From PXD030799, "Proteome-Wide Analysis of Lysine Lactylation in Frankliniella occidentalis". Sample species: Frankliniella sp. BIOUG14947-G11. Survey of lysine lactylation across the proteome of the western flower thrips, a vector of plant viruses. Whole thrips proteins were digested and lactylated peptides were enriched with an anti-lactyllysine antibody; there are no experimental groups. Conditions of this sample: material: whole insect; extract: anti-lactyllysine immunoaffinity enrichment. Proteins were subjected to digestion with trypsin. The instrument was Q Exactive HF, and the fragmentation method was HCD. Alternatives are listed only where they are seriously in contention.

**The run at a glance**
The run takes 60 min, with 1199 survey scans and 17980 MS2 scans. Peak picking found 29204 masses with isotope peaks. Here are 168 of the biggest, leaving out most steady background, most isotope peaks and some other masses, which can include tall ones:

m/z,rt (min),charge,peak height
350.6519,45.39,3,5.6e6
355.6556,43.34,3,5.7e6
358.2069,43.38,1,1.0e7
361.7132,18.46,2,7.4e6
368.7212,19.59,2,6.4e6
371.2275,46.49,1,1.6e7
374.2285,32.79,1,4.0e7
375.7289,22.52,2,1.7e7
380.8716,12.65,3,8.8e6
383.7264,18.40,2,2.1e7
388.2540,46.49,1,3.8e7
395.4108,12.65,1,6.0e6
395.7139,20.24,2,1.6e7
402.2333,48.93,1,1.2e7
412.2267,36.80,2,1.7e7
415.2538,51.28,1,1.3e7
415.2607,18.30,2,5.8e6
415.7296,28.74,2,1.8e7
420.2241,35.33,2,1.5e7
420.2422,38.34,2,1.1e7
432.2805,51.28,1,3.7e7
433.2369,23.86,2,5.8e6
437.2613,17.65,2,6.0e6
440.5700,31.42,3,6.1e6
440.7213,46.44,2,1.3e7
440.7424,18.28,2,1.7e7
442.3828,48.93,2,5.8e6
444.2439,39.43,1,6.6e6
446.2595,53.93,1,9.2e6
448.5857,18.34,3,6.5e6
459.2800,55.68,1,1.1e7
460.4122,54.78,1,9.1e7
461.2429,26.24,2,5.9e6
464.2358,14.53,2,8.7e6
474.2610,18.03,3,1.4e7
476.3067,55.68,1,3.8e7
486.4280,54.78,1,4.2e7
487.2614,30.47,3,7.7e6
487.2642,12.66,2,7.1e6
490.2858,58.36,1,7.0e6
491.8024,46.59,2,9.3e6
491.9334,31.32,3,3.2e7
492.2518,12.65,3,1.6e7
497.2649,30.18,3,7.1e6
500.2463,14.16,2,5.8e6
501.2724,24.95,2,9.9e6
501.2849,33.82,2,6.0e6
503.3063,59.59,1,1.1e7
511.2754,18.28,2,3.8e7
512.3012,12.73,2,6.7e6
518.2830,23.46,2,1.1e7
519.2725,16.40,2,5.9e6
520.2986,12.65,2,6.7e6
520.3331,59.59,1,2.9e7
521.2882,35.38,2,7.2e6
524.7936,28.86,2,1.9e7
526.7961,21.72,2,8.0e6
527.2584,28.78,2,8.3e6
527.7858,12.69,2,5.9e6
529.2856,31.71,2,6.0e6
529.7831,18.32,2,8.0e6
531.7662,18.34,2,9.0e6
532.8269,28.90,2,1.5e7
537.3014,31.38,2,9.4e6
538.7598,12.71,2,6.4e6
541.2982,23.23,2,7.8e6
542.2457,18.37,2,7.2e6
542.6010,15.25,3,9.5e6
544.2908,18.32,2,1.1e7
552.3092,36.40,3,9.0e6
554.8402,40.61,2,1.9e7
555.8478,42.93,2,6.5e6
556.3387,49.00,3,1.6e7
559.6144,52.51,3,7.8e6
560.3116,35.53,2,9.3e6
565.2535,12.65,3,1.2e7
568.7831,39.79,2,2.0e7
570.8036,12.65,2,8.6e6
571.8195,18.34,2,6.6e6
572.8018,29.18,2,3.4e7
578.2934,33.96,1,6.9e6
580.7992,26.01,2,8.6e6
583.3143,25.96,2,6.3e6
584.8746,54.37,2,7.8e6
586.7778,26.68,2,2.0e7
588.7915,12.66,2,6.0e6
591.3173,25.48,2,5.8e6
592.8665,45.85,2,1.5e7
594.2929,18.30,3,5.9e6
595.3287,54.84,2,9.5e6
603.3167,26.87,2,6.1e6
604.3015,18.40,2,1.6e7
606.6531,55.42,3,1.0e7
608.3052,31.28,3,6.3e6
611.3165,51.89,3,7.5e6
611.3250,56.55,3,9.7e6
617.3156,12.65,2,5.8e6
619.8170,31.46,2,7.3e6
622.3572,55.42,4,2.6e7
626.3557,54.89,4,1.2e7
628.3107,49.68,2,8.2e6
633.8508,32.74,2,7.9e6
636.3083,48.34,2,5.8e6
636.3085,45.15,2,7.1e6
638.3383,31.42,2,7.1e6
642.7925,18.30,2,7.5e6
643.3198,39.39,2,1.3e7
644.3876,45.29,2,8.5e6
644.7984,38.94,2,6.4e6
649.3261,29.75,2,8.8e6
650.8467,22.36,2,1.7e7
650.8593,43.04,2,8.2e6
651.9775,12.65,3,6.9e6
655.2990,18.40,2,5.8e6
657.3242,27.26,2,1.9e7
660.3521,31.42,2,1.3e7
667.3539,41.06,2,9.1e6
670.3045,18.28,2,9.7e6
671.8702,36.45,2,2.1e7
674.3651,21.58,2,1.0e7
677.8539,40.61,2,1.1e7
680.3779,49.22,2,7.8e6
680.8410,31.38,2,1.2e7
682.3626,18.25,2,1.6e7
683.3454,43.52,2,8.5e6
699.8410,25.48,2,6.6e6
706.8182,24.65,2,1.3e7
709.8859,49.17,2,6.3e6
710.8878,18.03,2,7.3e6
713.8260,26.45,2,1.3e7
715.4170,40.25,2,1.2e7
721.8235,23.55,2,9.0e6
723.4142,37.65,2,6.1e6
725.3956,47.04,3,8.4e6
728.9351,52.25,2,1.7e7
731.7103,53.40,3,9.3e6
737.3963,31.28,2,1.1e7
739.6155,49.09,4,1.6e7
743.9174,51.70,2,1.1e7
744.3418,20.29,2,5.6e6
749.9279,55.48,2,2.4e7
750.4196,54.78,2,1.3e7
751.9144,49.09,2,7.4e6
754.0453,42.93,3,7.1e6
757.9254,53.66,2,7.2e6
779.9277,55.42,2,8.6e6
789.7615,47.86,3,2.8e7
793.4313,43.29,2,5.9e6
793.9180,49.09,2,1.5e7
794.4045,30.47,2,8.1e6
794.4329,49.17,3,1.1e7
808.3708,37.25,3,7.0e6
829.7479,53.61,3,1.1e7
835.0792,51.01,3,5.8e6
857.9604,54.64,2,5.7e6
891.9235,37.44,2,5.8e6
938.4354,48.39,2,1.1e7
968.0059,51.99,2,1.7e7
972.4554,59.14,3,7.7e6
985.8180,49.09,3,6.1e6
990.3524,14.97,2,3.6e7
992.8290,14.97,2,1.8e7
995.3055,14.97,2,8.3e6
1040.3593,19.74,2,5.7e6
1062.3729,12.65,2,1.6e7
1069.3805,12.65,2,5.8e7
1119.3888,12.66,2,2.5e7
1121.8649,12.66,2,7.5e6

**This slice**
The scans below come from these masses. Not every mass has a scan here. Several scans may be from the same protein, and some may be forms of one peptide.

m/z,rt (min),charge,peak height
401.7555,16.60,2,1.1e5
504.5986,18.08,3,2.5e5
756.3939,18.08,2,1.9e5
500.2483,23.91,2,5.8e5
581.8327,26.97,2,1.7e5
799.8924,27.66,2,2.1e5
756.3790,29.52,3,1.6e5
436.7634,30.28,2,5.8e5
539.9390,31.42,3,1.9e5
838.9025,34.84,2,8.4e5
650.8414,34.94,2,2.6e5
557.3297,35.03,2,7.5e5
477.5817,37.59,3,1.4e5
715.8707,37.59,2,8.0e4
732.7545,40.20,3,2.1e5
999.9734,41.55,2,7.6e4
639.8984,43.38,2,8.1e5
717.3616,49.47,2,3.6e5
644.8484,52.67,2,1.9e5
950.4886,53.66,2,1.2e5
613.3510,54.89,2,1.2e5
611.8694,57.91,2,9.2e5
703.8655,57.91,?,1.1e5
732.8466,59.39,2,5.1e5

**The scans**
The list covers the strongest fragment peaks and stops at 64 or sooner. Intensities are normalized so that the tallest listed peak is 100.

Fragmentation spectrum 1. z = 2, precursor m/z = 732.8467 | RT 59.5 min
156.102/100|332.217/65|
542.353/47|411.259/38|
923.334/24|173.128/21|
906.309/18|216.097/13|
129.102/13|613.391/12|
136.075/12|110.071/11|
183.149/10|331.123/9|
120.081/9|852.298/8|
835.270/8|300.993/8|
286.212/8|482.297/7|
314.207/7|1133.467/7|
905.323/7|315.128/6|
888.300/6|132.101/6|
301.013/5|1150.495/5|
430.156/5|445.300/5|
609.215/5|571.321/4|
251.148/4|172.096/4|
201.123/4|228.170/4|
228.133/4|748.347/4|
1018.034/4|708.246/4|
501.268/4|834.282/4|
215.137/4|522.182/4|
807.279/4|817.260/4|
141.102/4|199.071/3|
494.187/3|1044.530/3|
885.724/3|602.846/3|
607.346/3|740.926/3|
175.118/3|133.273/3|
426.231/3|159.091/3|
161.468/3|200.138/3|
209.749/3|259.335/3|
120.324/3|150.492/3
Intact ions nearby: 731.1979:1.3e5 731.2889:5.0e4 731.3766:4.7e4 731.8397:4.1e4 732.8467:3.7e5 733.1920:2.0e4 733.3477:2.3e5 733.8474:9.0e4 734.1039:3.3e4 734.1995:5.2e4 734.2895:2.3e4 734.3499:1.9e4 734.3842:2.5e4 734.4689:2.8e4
Assignment: SQDYDNEAPIK[+72.0211]L
Probability: 90%
Protein: Cytochrome P450 4g15 (LOC113216048, A0A6J1TL31, Frankliniella occidentalis)
Fragment matches:
m/z 132.101: y1
m/z 136.075: imm Y
m/z 199.071: b2-NH3
m/z 216.097: b2
m/z 314.207: y2-H2O
m/z 315.128: internal-NEA
m/z 331.123: b3
m/z 332.217: y2
m/z 411.259: internal-PIK[+72.0211]
m/z 430.156: internal-DNEA
m/z 445.300: y3
m/z 482.297: internal-APIK[+72.0211]
m/z 494.187: b4
m/z 522.182: internal-QDYD
m/z 542.353: y4
m/z 609.215: b5
m/z 613.391: y5
m/z 834.282: b7-H2O
m/z 835.270: b7-NH3
m/z 852.298: b7
m/z 905.323: b8-H2O
m/z 906.309: b8-NH3
m/z 923.334: b8
m/z 1133.467: b10

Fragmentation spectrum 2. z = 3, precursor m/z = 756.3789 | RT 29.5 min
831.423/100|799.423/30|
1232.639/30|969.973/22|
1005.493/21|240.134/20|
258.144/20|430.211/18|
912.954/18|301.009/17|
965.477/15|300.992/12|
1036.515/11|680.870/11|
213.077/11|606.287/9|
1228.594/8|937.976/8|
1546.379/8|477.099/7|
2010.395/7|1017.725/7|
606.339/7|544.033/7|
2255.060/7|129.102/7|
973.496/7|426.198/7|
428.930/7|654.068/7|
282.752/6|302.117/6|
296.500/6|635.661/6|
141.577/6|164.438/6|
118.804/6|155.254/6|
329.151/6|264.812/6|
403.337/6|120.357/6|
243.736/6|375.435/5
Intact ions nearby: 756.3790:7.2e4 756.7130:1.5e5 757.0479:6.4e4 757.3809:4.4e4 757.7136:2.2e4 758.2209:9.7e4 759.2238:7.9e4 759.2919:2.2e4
Assignment: GSLANYPGM[+15.9949]KPVAETETK[+72.0211]ASK
Probability: 35%
Protein: Cytochrome P450 4g15 (LOC113216048, A0A6J1TL31, Frankliniella occidentalis), if the peptide is right
Fragment matches:
m/z 129.102: y1-H2O
m/z 240.134: b3-H2O
m/z 258.144: b3
m/z 302.117: internal-PGM[+15.9949]
m/z 426.198: b5-NH3
m/z 430.211: internal-PGM[+15.9949]K
m/z 606.287: b6
m/z 606.339: y5
m/z 680.870: y12 2+
m/z 799.423: y15-CH4SO 2+
m/z 831.423: y15 2+
m/z 912.954: y16 2+
m/z 937.976: y17-CH4SO 2+
m/z 965.477: y8
m/z 969.973: y17 2+
m/z 973.496: y18-CH4SO 2+
m/z 1005.493: y18 2+
m/z 1036.515: y9
m/z 1232.639: y11

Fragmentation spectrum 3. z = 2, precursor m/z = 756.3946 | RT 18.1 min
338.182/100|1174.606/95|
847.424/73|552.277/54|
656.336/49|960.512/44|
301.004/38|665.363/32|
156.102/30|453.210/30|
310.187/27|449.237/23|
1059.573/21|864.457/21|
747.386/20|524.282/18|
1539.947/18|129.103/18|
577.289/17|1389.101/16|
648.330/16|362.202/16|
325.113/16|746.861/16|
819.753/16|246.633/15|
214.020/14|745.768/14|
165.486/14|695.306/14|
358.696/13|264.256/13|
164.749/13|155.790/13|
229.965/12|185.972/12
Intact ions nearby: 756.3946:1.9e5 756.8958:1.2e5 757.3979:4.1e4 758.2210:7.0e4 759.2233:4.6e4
Assignment: K[+72.0211]HDVIAQAQSGTGK
Probability: 90%
Protein: Eukaryotic initiation factor 4A (LOC113204731, A0A6J1S974, Frankliniella occidentalis)
Fragment matches:
m/z 129.103: y1-H2O
m/z 310.187: a2
m/z 338.182: b2
m/z 362.202: y4
m/z 449.237: y5
m/z 453.210: b3
m/z 524.282: a4
m/z 552.277: b4
m/z 577.289: y6
m/z 648.330: y7
m/z 656.336: y13 2+
m/z 665.363: b5
m/z 747.386: prec-H2O 2+
m/z 847.424: y9
m/z 864.457: b7
m/z 960.512: y10
m/z 1059.573: y11
m/z 1174.606: y12

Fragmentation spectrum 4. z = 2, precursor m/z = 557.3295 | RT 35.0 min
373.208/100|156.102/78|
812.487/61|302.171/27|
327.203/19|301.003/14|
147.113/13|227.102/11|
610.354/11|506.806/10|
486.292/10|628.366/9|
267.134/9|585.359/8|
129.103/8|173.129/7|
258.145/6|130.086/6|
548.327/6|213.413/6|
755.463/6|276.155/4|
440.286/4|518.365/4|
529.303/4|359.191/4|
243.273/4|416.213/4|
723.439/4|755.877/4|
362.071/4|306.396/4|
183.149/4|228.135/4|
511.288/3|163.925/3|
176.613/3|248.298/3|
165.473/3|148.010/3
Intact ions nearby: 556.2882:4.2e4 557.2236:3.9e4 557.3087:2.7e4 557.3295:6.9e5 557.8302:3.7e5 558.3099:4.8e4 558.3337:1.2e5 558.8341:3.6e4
Assignment: TK[+72.0211]GGIVIPEK
Probability: 90%
Protein: 10 kDa heat shock protein, mitochondrial (LOC113208009, A0A6J1SMR1, Frankliniella occidentalis)
Fragment matches:
m/z 129.103: y1-H2O
m/z 130.086: y1-NH3
m/z 147.113: y1
m/z 227.102: internal-PE
m/z 228.135: internal-GGI
m/z 258.145: y2-H2O
m/z 276.155: y2
m/z 302.171: b2
m/z 327.203: internal-GGIV
m/z 359.191: b3
m/z 373.208: y3
m/z 416.213: b4
m/z 486.292: y4
m/z 506.806: y9 2+
m/z 511.288: b5-H2O
m/z 529.303: b5
m/z 548.327: prec-H2O 2+
m/z 585.359: y5
m/z 610.354: b6-H2O
m/z 628.366: b6
m/z 723.439: b7-H2O
m/z 755.463: y7
m/z 812.487: y8

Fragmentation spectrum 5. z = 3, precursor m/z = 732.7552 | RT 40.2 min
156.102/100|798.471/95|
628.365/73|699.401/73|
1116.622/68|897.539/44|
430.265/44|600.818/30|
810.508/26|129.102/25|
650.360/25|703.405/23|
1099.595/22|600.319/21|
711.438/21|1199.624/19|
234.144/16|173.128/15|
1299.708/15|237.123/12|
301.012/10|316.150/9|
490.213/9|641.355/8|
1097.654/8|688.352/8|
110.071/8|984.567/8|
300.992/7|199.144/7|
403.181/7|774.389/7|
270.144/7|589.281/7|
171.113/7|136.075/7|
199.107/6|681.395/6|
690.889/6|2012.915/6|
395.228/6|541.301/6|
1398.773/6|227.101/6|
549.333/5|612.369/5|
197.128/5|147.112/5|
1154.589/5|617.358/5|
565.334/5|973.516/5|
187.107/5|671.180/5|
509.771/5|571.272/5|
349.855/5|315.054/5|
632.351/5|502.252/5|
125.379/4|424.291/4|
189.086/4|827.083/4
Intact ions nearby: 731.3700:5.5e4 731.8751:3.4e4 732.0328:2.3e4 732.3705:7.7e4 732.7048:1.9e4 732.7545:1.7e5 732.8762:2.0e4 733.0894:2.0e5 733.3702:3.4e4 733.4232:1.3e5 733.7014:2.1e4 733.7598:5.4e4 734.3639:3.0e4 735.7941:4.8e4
Assignment: TSVKPVVVSSDK[+72.0211]VVAPTPVSK
Probability: 90%
Protein: Cytochrome b-c1 complex subunit Rieske, mitochondrial (LOC113212205, A0A6J1T076, Frankliniella occidentalis)
Fragment matches:
m/z 129.102: y1-H2O
m/z 147.112: y1
m/z 171.113: internal-VA
m/z 187.107: internal-SV
m/z 189.086: b2
m/z 197.128: internal-PV
m/z 199.107: internal-PT
m/z 199.144: internal-VV
m/z 234.144: y2
m/z 270.144: b3-H2O
m/z 316.150: internal-DK[+72.0211]
m/z 395.228: internal-PTPV
m/z 403.181: internal-SDK[+72.0211]
m/z 424.291: internal-VKPV
m/z 430.265: y4
m/z 490.213: internal-SSDK[+72.0211]
m/z 502.252: internal-SDK[+72.0211]V
m/z 541.301: b11-H2O 2+
m/z 549.333: y10 2+
m/z 612.369: b6
m/z 628.365: y6
m/z 641.355: b12-H2O 2+
m/z 650.360: b12 2+
m/z 681.395: y7-H2O
m/z 690.889: b13-H2O 2+
m/z 699.401: y7
m/z 711.438: b7
m/z 798.471: y8
m/z 810.508: b8
m/z 897.539: b9
m/z 984.567: b10
m/z 1097.654: y10
m/z 1099.595: b11
m/z 1299.708: b12
m/z 1398.773: b13

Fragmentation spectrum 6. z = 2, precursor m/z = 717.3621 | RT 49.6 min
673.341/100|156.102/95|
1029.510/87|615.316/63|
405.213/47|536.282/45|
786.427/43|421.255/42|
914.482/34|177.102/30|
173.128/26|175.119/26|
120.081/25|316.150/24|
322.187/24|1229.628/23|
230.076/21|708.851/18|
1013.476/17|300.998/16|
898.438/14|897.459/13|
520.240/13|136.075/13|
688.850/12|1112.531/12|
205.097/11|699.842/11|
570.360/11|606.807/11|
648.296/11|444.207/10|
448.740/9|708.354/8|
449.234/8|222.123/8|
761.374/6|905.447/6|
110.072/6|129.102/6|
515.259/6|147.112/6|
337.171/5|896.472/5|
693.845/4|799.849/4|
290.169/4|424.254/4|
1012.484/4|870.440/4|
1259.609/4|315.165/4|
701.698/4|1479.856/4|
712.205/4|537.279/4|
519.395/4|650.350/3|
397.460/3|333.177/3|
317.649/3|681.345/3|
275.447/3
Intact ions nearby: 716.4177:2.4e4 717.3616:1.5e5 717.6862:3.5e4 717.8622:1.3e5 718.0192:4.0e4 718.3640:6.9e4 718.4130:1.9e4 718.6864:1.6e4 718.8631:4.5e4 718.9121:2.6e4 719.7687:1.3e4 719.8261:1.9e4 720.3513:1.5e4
Assignment: GFK[+72.0211]DQIHDVFR
Probability: 90%
Protein: Eukaryotic initiation factor 4A (LOC113204731, A0A6J1S974, Frankliniella occidentalis)
Fragment matches:
m/z 110.072: imm H
m/z 120.081: imm F
m/z 175.119: y1
m/z 177.102: a2
m/z 205.097: b2
m/z 316.150: internal-K[+72.0211]D
m/z 322.187: y2
m/z 337.171: y5 2+
m/z 405.213: b3
m/z 421.255: y3
m/z 444.207: internal-K[+72.0211]DQ
m/z 448.740: y7-H2O 2+
m/z 449.234: y7-NH3 2+
m/z 515.259: y8 2+
m/z 520.240: b4
m/z 536.282: y4
m/z 606.807: y9-NH3 2+
m/z 615.316: y9 2+
m/z 648.296: b5
m/z 673.341: y5
m/z 688.850: y10 2+
m/z 708.354: prec-H2O 2+
m/z 708.851: prec-NH3 2+
m/z 761.374: b6
m/z 786.427: y6
m/z 870.440: a7
m/z 896.472: y7-H2O
m/z 897.459: y7-NH3
m/z 898.438: b7
m/z 914.482: y7
m/z 1012.484: y8-NH3
m/z 1013.476: b8
m/z 1029.510: y8
m/z 1112.531: b9
m/z 1229.628: y9
m/z 1259.609: b10

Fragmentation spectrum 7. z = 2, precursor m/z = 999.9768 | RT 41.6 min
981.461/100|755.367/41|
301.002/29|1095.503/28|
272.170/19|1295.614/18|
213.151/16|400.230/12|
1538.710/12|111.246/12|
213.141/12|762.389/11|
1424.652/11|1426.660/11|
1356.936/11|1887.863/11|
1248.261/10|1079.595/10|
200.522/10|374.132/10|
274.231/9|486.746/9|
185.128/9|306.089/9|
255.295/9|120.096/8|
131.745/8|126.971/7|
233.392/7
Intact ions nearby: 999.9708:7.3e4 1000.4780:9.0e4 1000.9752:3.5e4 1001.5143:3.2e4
Assignment: ALEFNEK[+72.0211]NPEPEEGAPR
Probability: 90%
Protein: Endocuticle structural glycoprotein SgAbd-3-like isoform X1 (LOC113216588, A0A9C6XV94, Frankliniella occidentalis)
Fragment matches:
m/z 185.128: b2
m/z 272.170: y2
m/z 400.230: y4
m/z 755.367: y7
m/z 981.461: y9
m/z 1095.503: y10
m/z 1295.614: y11
m/z 1424.652: y12
m/z 1538.710: y13

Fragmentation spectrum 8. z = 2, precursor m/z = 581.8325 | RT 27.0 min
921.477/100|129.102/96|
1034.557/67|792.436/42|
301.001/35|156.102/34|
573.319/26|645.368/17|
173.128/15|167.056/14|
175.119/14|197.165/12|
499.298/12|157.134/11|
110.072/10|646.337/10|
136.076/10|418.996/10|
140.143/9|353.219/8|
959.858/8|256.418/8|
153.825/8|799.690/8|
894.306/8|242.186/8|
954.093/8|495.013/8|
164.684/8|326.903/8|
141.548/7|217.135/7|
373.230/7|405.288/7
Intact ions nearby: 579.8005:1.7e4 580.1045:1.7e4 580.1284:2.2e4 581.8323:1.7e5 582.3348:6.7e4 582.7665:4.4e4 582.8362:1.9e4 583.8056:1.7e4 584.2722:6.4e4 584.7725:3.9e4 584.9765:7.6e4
Assignment: KLEFNK[+72.0211]GVR
Probability: 70%
Protein: Cytochrome P450 4g15 (LOC113216048, A0A6J1TL31, Frankliniella occidentalis), if the peptide is right
Fragment matches:
m/z 175.119: y1
m/z 242.186: b2
m/z 353.219: b3-H2O
m/z 573.319: prec-NH3 2+
m/z 645.368: y5
m/z 792.436: y6
m/z 921.477: y7
m/z 1034.557: y8

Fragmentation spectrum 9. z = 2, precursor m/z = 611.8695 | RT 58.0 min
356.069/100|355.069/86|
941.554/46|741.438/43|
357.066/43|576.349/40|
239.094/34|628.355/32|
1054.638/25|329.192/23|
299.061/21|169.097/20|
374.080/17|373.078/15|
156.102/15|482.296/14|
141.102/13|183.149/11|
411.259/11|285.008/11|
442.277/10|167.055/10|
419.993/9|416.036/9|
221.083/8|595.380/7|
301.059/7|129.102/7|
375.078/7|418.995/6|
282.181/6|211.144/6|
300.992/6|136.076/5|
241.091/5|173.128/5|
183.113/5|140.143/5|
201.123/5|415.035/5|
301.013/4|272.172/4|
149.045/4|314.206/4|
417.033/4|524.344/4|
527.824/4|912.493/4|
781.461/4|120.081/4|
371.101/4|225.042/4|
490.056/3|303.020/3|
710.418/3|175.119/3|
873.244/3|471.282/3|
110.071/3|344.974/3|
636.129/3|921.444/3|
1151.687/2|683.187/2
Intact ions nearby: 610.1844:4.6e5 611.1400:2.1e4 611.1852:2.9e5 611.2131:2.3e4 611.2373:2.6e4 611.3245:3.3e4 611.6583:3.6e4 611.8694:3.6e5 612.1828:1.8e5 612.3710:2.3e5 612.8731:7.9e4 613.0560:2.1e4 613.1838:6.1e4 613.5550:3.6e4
Assignment: APIK[+72.0211]LWIGPR
Probability: 90%
Protein: Cytochrome P450 4g15 (LOC113216048, A0A6J1TL31, Frankliniella occidentalis)
Fragment matches:
m/z 141.102: a2
m/z 169.097: b2
m/z 175.119: y1
m/z 272.172: y2
m/z 282.181: b3
m/z 329.192: y3
m/z 411.259: internal-PIK[+72.0211]
m/z 442.277: y4
m/z 471.282: y7 2+
m/z 482.296: b4
m/z 524.344: internal-PIK[+72.0211]L
m/z 527.824: y8 2+
m/z 576.349: y9 2+
m/z 595.380: b5
m/z 628.355: y5
m/z 710.418: internal-PIK[+72.0211]LW
m/z 741.438: y6
m/z 781.461: b6
m/z 941.554: y7
m/z 1054.638: y8
m/z 1151.687: y9

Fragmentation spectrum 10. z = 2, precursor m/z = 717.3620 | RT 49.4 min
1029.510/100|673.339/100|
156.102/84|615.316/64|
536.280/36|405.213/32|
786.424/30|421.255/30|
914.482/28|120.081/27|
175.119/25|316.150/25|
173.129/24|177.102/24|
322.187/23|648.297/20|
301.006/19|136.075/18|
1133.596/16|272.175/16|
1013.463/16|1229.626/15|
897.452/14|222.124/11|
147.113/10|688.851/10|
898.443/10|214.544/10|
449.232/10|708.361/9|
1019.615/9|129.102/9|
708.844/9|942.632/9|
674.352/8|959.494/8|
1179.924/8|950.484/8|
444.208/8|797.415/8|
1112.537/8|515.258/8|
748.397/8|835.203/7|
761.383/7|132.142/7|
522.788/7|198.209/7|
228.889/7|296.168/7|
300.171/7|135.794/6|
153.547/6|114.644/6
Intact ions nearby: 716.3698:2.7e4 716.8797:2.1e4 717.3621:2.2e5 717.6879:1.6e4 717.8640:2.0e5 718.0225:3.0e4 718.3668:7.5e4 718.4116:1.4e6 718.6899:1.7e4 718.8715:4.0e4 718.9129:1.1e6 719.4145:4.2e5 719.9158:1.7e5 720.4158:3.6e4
Same precursor as scan 6 and at about the same time. Recurring here: that scan's y5, y6, y7, y8, y8 2+, y9, y9 2+ and y10 2+.
Assignment: GFK[+72.0211]DQIHDVFR
Probability: 90%
Protein: Eukaryotic initiation factor 4A (LOC113204731, A0A6J1S974, Frankliniella occidentalis)
Fragment matches:
m/z 120.081: imm F
m/z 175.119: y1
m/z 177.102: a2
m/z 316.150: internal-K[+72.0211]D
m/z 322.187: y2
m/z 405.213: b3
m/z 421.255: y3
m/z 444.208: internal-K[+72.0211]DQ
m/z 449.232: y7-NH3 2+
m/z 515.258: y8 2+
m/z 536.280: y4
m/z 615.316: y9 2+
m/z 648.297: b5
m/z 673.339: y5
m/z 688.851: y10 2+
m/z 708.361: prec-H2O 2+
m/z 708.844: prec-NH3 2+
m/z 761.383: b6
m/z 786.424: y6
m/z 897.452: y7-NH3
m/z 898.443: b7
m/z 914.482: y7
m/z 1013.463: b8
m/z 1029.510: y8
m/z 1112.537: b9
m/z 1229.626: y9

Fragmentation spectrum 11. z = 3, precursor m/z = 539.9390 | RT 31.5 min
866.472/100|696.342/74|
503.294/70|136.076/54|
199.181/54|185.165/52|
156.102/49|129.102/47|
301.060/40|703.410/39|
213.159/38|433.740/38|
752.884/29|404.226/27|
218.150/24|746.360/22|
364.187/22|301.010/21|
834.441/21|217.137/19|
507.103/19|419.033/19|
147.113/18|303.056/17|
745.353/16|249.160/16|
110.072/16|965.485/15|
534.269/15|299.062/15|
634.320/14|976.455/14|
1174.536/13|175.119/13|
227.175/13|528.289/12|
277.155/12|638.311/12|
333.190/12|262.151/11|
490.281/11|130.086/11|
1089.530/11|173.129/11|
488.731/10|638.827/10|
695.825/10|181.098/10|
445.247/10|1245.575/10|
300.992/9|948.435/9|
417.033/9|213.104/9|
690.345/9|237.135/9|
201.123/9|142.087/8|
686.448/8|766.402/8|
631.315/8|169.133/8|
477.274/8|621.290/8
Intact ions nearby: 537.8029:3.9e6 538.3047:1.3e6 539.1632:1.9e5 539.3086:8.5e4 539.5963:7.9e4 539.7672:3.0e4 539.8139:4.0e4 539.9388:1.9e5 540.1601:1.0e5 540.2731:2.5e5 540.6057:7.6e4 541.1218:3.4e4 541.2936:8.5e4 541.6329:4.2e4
Assignment: KVDWLTESM[+15.9949]HK[+72.0211]R
Probability: 30%
Protein: Eukaryotic initiation factor 4A (LOC113204731, A0A6J1S974, Frankliniella occidentalis), if the peptide is right
Fragment matches:
m/z 110.072: imm H
m/z 175.119: y1
m/z 488.731: y7 2+
m/z 534.269: prec-NH3 3+
m/z 638.311: y9 2+
m/z 695.825: y10 2+
m/z 745.353: y11 2+
m/z 746.360: y5
m/z 976.455: y7
m/z 1089.530: y8

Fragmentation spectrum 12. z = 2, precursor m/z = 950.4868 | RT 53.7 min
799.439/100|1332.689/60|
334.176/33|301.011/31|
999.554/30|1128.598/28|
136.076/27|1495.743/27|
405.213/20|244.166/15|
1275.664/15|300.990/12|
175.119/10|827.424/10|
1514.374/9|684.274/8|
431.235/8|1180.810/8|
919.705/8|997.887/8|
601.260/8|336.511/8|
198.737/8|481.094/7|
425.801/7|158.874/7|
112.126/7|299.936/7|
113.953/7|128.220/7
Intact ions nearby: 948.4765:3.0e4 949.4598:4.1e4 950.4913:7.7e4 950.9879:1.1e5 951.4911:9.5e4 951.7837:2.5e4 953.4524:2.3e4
Assignment: GIYAYGFEK[+72.0211]PSAIQQR
Probability: 90%
Protein: Eukaryotic initiation factor 4A (LOC113204731, A0A6J1S974, Frankliniella occidentalis)
Fragment matches:
m/z 136.076: imm Y
m/z 175.119: y1
m/z 334.176: b3
m/z 405.213: b4
m/z 431.235: y3
m/z 799.439: y7
m/z 999.554: y8
m/z 1128.598: y9
m/z 1275.664: y10
m/z 1332.689: y11
m/z 1495.743: y12

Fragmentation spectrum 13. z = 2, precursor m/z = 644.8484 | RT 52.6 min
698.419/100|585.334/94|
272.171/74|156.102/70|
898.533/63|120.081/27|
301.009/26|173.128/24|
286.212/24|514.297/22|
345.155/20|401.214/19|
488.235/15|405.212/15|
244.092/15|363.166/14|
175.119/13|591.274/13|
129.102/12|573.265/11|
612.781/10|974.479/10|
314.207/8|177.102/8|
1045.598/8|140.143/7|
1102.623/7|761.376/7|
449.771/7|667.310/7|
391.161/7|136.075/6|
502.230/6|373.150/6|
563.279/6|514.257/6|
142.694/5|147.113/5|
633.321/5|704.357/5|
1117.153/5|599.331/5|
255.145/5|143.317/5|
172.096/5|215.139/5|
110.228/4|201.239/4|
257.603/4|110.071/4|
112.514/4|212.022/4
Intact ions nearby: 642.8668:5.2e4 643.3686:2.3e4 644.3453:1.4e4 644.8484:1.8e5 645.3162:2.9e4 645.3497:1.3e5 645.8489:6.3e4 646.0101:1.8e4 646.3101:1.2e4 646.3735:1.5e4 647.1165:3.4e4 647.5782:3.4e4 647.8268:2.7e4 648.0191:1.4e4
Assignment: ADGFK[+72.0211]IALEPR
Probability: 90%
Protein: Cytochrome P450 4g15 (LOC113216048, A0A6J1TL31, Frankliniella occidentalis)
Fragment matches:
m/z 120.081: imm F
m/z 175.119: y1
m/z 244.092: b3
m/z 255.145: y2-NH3
m/z 272.171: y2
m/z 286.212: internal-K[+72.0211]I-CO
m/z 314.207: internal-K[+72.0211]I
m/z 363.166: a4
m/z 373.150: b4-H2O
m/z 391.161: b4
m/z 401.214: y3
m/z 405.212: internal-GFK[+72.0211]
m/z 449.771: y7 2+
m/z 514.297: y4
m/z 563.279: a5
m/z 573.265: b5-H2O
m/z 585.334: y5
m/z 591.274: b5
m/z 698.419: y6
m/z 704.357: b6
m/z 898.533: y7
m/z 1045.598: y8
m/z 1102.623: y9

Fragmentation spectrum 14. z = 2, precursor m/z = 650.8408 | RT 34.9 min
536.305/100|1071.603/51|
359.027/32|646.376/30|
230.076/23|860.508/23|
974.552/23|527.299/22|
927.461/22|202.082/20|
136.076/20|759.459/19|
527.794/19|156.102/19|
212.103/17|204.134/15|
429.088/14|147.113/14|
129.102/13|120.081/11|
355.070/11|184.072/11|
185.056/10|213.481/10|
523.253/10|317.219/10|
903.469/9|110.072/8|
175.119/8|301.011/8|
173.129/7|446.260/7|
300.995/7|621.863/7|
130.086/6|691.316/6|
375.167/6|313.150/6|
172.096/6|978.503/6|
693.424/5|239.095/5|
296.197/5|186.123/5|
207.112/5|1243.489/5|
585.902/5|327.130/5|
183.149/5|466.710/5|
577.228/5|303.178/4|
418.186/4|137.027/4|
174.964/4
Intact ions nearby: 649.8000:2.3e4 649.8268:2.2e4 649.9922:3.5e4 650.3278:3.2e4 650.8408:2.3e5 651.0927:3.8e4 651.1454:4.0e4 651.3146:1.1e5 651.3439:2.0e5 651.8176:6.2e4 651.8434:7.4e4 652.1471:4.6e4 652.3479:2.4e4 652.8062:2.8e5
Assignment: NDPNTIK[+72.0211]ELGK
Probability: 90%
Protein: Ras-like GTP-binding protein Rho1 isoform X1 (LOC113207028, A0A6J1SDB8, Frankliniella occidentalis)
Fragment matches:
m/z 129.102: y1-H2O
m/z 130.086: y1-NH3
m/z 147.113: y1
m/z 186.123: y2-H2O
m/z 202.082: a2
m/z 204.134: y2
m/z 212.103: internal-PN
m/z 230.076: b2
m/z 313.150: internal-PNT
m/z 317.219: y3
m/z 327.130: b3
m/z 446.260: y4
m/z 527.299: y9-H2O 2+
m/z 527.794: y9-NH3 2+
m/z 536.305: y9 2+
m/z 646.376: y5
m/z 759.459: y6
m/z 860.508: y7
m/z 974.552: y8
m/z 1071.603: y9

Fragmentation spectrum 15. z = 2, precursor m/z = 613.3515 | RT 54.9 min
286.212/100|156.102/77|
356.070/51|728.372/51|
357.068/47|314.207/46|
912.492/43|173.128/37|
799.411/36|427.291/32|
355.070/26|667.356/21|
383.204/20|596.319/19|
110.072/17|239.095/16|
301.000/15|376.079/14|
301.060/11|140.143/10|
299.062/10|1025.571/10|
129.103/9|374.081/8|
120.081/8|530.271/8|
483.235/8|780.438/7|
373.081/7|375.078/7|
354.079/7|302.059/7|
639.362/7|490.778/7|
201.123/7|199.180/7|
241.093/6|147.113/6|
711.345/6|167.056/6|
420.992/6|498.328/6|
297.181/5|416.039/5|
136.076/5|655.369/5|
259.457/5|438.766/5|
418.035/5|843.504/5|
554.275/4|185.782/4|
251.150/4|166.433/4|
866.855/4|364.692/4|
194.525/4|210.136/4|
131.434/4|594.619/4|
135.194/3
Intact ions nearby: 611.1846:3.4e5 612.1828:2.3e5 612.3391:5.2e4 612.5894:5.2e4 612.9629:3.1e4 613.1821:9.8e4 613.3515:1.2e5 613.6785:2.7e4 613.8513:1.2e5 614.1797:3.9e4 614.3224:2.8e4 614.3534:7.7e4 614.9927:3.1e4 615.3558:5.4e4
Assignment: K[+72.0211]LIAPTFHLN
Probability: 90%
Protein: Cytochrome P450 4g15 (LOC113216048, A0A6J1TL31, Frankliniella occidentalis)
Fragment matches:
m/z 110.072: imm H
m/z 120.081: imm F
m/z 173.128: a1
m/z 251.150: internal-HL
m/z 286.212: a2
m/z 297.181: b2-NH3
m/z 314.207: b2
m/z 364.692: y6 2+
m/z 383.204: y3
m/z 427.291: b3
m/z 483.235: internal-PTFH
m/z 490.778: b8 2+
m/z 498.328: b4
m/z 530.271: y4
m/z 596.319: internal-PTFHL
m/z 711.345: y6-NH3
m/z 728.372: y6
m/z 799.411: y7
m/z 843.504: b7
m/z 912.492: y8
m/z 1025.571: y9

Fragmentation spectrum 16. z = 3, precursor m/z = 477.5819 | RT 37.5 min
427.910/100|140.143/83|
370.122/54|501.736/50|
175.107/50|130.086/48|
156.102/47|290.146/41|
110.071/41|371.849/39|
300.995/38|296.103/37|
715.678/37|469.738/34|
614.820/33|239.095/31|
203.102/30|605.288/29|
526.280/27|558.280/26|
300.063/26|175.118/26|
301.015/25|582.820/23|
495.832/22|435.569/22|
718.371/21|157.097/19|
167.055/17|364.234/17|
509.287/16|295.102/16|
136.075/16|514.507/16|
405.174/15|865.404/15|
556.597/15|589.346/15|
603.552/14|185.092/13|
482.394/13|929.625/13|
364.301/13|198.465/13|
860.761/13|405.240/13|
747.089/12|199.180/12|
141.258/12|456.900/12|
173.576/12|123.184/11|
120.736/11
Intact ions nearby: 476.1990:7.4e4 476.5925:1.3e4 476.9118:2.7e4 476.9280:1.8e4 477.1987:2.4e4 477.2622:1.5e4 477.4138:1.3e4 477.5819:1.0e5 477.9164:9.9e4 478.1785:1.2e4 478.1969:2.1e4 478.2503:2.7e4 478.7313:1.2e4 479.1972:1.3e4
Assignment: TTLLHM[+15.9949]LK[+72.0211]DDR
Probability: 90%
Protein: small monomeric GTPase (LOC113210178, A0A6J1SZE7, Frankliniella occidentalis)
Fragment matches:
m/z 110.071: imm H
m/z 175.107: a2
m/z 175.118: y1
m/z 185.092: b2-H2O
m/z 203.102: b2
m/z 290.146: y2
m/z 364.234: internal-LLH
m/z 405.174: y3
m/z 469.738: y7-CH4SO 2+
m/z 501.736: y7 2+
m/z 526.280: y8-CH4SO 2+
m/z 558.280: y8 2+
m/z 582.820: y9-CH4SO 2+
m/z 605.288: y4
m/z 614.820: y9 2+
m/z 718.371: y5
m/z 865.404: y6

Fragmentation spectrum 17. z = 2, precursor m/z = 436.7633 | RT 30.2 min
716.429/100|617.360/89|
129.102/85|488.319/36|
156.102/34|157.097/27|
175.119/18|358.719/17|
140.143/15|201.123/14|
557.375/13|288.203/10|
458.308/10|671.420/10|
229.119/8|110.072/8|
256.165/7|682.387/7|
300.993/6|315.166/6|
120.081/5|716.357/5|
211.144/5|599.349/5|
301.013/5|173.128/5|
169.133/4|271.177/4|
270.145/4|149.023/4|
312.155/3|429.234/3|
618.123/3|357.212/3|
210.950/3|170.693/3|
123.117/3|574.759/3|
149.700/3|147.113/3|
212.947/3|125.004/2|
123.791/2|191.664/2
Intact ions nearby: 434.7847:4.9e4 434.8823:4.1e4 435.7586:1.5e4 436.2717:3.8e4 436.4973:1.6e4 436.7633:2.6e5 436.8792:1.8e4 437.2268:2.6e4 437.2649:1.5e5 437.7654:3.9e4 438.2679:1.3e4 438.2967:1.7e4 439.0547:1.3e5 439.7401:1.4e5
Assignment: GVVEK[+72.0211]LR
Probability: 75%
Protein: Cytochrome P450 4g15 (LOC113216048, A0A6J1TL31, Frankliniella occidentalis), if the peptide is right
Fragment matches:
m/z 129.102: a2
m/z 157.097: b2
m/z 175.119: y1
m/z 201.123: internal-VE-CO
m/z 229.119: internal-VE
m/z 256.165: b3
m/z 271.177: y2-NH3
m/z 288.203: y2
m/z 358.719: y5 2+
m/z 429.234: internal-VEK[+72.0211]
m/z 488.319: y3
m/z 599.349: y4-H2O
m/z 617.360: y4
m/z 716.429: y5

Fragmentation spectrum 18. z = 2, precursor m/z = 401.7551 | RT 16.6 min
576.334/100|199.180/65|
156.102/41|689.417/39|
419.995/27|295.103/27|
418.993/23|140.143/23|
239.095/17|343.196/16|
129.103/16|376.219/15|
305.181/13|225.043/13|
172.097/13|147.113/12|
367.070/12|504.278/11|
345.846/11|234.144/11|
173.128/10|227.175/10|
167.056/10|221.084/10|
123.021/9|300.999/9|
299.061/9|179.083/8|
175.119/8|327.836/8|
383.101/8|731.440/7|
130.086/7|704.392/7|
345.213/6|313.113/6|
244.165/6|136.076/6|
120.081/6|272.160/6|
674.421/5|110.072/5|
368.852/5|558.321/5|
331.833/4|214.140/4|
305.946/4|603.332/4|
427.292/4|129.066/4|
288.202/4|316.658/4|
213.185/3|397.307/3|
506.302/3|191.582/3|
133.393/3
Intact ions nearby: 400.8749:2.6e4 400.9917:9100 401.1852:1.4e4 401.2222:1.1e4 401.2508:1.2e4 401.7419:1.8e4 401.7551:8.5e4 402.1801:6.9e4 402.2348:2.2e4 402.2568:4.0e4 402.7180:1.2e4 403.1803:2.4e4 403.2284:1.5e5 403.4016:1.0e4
Assignment: LIK[+72.0211]AASK
Probability: 85%
Protein: Vesicle-fusing ATPase (LOC113210166, A0A6J1SWU1, Frankliniella occidentalis)
Fragment matches:
m/z 129.103: y1-H2O
m/z 130.086: y1-NH3
m/z 147.113: y1
m/z 199.180: a2
m/z 227.175: b2
m/z 234.144: y2
m/z 305.181: y3
m/z 343.196: internal-K[+72.0211]AA
m/z 345.213: y6 2+
m/z 376.219: y4
m/z 427.292: b3
m/z 558.321: y5-H2O
m/z 576.334: y5
m/z 689.417: y6

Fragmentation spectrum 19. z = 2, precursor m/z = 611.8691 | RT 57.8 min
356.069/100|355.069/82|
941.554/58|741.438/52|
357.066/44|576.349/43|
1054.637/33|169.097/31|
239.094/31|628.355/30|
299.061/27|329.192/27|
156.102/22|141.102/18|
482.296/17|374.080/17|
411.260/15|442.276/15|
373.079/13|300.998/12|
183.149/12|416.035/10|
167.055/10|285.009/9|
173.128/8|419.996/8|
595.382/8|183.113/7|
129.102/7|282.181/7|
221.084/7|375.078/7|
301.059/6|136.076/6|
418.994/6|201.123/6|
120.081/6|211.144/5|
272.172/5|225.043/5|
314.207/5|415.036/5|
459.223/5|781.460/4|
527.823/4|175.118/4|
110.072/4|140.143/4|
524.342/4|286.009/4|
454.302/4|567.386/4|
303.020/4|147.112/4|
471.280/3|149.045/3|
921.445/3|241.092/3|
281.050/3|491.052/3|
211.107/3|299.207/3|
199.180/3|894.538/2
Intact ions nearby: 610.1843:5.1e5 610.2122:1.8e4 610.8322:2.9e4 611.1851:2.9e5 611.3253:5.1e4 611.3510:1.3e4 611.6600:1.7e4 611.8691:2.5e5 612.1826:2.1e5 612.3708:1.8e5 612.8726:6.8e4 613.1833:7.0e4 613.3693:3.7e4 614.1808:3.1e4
The same precursor as scan 9 and at about the same time. Shared peaks include scan 9's y4, y5, y6, y7, y7 2+, y8, y8 2+ and y9 2+.
Assignment: APIK[+72.0211]LWIGPR
Probability: 90%
Protein: Cytochrome P450 4g15 (LOC113216048, A0A6J1TL31, Frankliniella occidentalis)
Fragment matches:
m/z 141.102: a2
m/z 169.097: b2
m/z 175.118: y1
m/z 272.172: y2
m/z 282.181: b3
m/z 329.192: y3
m/z 411.260: internal-PIK[+72.0211]
m/z 442.276: y4
m/z 454.302: a4
m/z 471.280: y7 2+
m/z 482.296: b4
m/z 524.342: internal-PIK[+72.0211]L
m/z 527.823: y8 2+
m/z 567.386: a5
m/z 576.349: y9 2+
m/z 595.382: b5
m/z 628.355: y5
m/z 741.438: y6
m/z 781.460: b6
m/z 894.538: b7
m/z 941.554: y7
m/z 1054.637: y8

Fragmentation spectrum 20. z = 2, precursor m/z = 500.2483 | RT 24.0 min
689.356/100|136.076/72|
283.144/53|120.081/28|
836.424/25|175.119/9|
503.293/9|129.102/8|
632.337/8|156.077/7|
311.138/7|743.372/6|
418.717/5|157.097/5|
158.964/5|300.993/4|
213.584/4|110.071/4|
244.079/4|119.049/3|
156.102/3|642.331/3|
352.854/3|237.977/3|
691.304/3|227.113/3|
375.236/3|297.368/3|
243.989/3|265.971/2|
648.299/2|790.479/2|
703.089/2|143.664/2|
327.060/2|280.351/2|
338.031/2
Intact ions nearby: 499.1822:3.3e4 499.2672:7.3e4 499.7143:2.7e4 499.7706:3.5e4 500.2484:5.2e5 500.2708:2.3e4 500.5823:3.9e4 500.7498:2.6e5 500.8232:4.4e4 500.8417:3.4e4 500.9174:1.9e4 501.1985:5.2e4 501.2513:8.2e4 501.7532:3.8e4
Assignment: YFGEQK[+72.0211]R
Probability: 90%
Protein: Cytochrome P450 4g15 (LOC113216048, A0A6J1TL31, Frankliniella occidentalis)
Fragment matches:
m/z 120.081: imm F
m/z 136.076: imm Y
m/z 175.119: y1
m/z 283.144: a2
m/z 311.138: b2
m/z 375.236: y2
m/z 418.717: y6 2+
m/z 503.293: y3
m/z 632.337: y4
m/z 689.356: y5
m/z 836.424: y6

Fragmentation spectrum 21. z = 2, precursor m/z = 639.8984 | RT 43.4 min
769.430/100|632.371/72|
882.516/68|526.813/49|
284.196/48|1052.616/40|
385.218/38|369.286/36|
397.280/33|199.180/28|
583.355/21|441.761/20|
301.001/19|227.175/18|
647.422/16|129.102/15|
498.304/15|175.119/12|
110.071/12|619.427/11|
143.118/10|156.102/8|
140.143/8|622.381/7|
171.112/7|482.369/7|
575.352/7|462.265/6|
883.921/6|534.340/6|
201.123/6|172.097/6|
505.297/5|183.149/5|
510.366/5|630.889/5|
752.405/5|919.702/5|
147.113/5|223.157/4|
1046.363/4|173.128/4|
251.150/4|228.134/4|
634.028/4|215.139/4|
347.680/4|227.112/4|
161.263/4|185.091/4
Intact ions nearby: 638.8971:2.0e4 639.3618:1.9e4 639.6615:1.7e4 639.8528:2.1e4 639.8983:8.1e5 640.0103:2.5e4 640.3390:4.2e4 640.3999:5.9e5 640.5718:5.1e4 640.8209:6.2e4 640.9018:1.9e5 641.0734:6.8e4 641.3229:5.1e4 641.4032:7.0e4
Assignment: LLGIIHGLTK[+58.0055]R
Probability: 75%
Protein: Cytochrome P450 4g15 (LOC113216048, A0A6J1TL31, Frankliniella occidentalis), if the peptide is right
Fragment matches:
m/z 110.071: imm H
m/z 143.118: internal-LG-CO
m/z 171.112: internal-LG
m/z 175.119: y1
m/z 199.180: a2
m/z 215.139: internal-LT
m/z 227.175: b2
m/z 251.150: internal-IH
m/z 284.196: b3
m/z 369.286: a4
m/z 385.218: y6 2+
m/z 397.280: b4
m/z 441.761: y7 2+
m/z 462.265: y3
m/z 482.369: a5
m/z 498.304: y8 2+
m/z 510.366: b5
m/z 526.813: y9 2+
m/z 575.352: y4
m/z 583.355: y10 2+
m/z 619.427: a6
m/z 630.889: prec-H2O 2+
m/z 632.371: y5
m/z 647.422: b6
m/z 752.405: y6-NH3
m/z 769.430: y6
m/z 882.516: y7
m/z 1052.616: y9

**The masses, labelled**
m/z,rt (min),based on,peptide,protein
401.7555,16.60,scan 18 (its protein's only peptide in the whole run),LIK[+72.0211]AASK,Vesicle-fusing ATPase (A0A6J1SWU1) (rests on one peptide)
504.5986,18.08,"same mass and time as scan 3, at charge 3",K[+72.0211]HDVIAQAQSGTGK,Eukaryotic initiation factor 4A (A0A6J1S974)
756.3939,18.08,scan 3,K[+72.0211]HDVIAQAQSGTGK,Eukaryotic initiation factor 4A (A0A6J1S974)
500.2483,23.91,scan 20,YFGEQK[+72.0211]R,Cytochrome P450 4g15 (A0A6J1TL31)
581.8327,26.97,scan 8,KLEFNK[+72.0211]GVR (uncertain),"Cytochrome P450 4g15 (A0A6J1TL31), if the peptide is right"
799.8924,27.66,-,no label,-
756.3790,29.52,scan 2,GSLANYPGM[+15.9949]KPVAETETK[+72.0211]ASK (only a guess),"Cytochrome P450 4g15 (A0A6J1TL31), if the peptide is right"
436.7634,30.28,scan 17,GVVEK[+72.0211]LR (uncertain),"Cytochrome P450 4g15 (A0A6J1TL31), if the peptide is right"
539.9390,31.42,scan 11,KVDWLTESM[+15.9949]HK[+72.0211]R (only a guess),"Eukaryotic initiation factor 4A (A0A6J1S974), if the peptide is right"
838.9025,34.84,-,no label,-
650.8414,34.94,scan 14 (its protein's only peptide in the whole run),NDPNTIK[+72.0211]ELGK,Ras-like GTP-binding protein Rho1 isoform X1 (A0A6J1SDB8) (rests on one peptide)
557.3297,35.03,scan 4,TK[+72.0211]GGIVIPEK,"10 kDa heat shock protein, mitochondrial (A0A6J1SMR1)"
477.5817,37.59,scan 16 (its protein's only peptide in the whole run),TTLLHM[+15.9949]LK[+72.0211]DDR,small monomeric GTPase (A0A6J1SZE7) (rests on one peptide)
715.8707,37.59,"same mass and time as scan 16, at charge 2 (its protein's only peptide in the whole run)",TTLLHM[+15.9949]LK[+72.0211]DDR,small monomeric GTPase (A0A6J1SZE7) (rests on one peptide)
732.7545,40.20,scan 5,TSVKPVVVSSDK[+72.0211]VVAPTPVSK,"Cytochrome b-c1 complex subunit Rieske, mitochondrial (A0A6J1T076)"
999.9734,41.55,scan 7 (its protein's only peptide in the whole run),ALEFNEK[+72.0211]NPEPEEGAPR,Endocuticle structural glycoprotein SgAbd-3-like isoform X1 (A0A9C6XV94) (rests on one peptide)
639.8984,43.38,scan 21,LLGIIHGLTK[+58.0055]R (uncertain),"Cytochrome P450 4g15 (A0A6J1TL31), if the peptide is right"
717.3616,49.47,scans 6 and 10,GFK[+72.0211]DQIHDVFR,Eukaryotic initiation factor 4A (A0A6J1S974)
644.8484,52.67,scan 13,ADGFK[+72.0211]IALEPR,Cytochrome P450 4g15 (A0A6J1TL31)
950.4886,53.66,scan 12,GIYAYGFEK[+72.0211]PSAIQQR,Eukaryotic initiation factor 4A (A0A6J1S974)
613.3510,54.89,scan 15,K[+72.0211]LIAPTFHLN,Cytochrome P450 4g15 (A0A6J1TL31)
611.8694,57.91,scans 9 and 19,APIK[+72.0211]LWIGPR,Cytochrome P450 4g15 (A0A6J1TL31)
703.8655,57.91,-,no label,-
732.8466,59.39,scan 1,SQDYDNEAPIK[+72.0211]L,Cytochrome P450 4g15 (A0A6J1TL31)

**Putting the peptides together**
- Scans 1, 9, 13, 15, 19 and 20: 5 peptides of Cytochrome P450 4g15 (LOC113216048, A0A6J1TL31, Frankliniella occidentalis). These scans cover residues 72-88, 139-148, 239-245 and 540-550 of its 567 residues. Scans 2, 8, 17 and 21 may belong here too.
- Scans 3, 6, 10 and 12: 3 peptides of Eukaryotic initiation factor 4A (LOC113204731, A0A6J1S974, Frankliniella occidentalis). These scans cover residues 73-88, 96-109 and 217-227 of its 432 residues. Scan 11 may belong here too.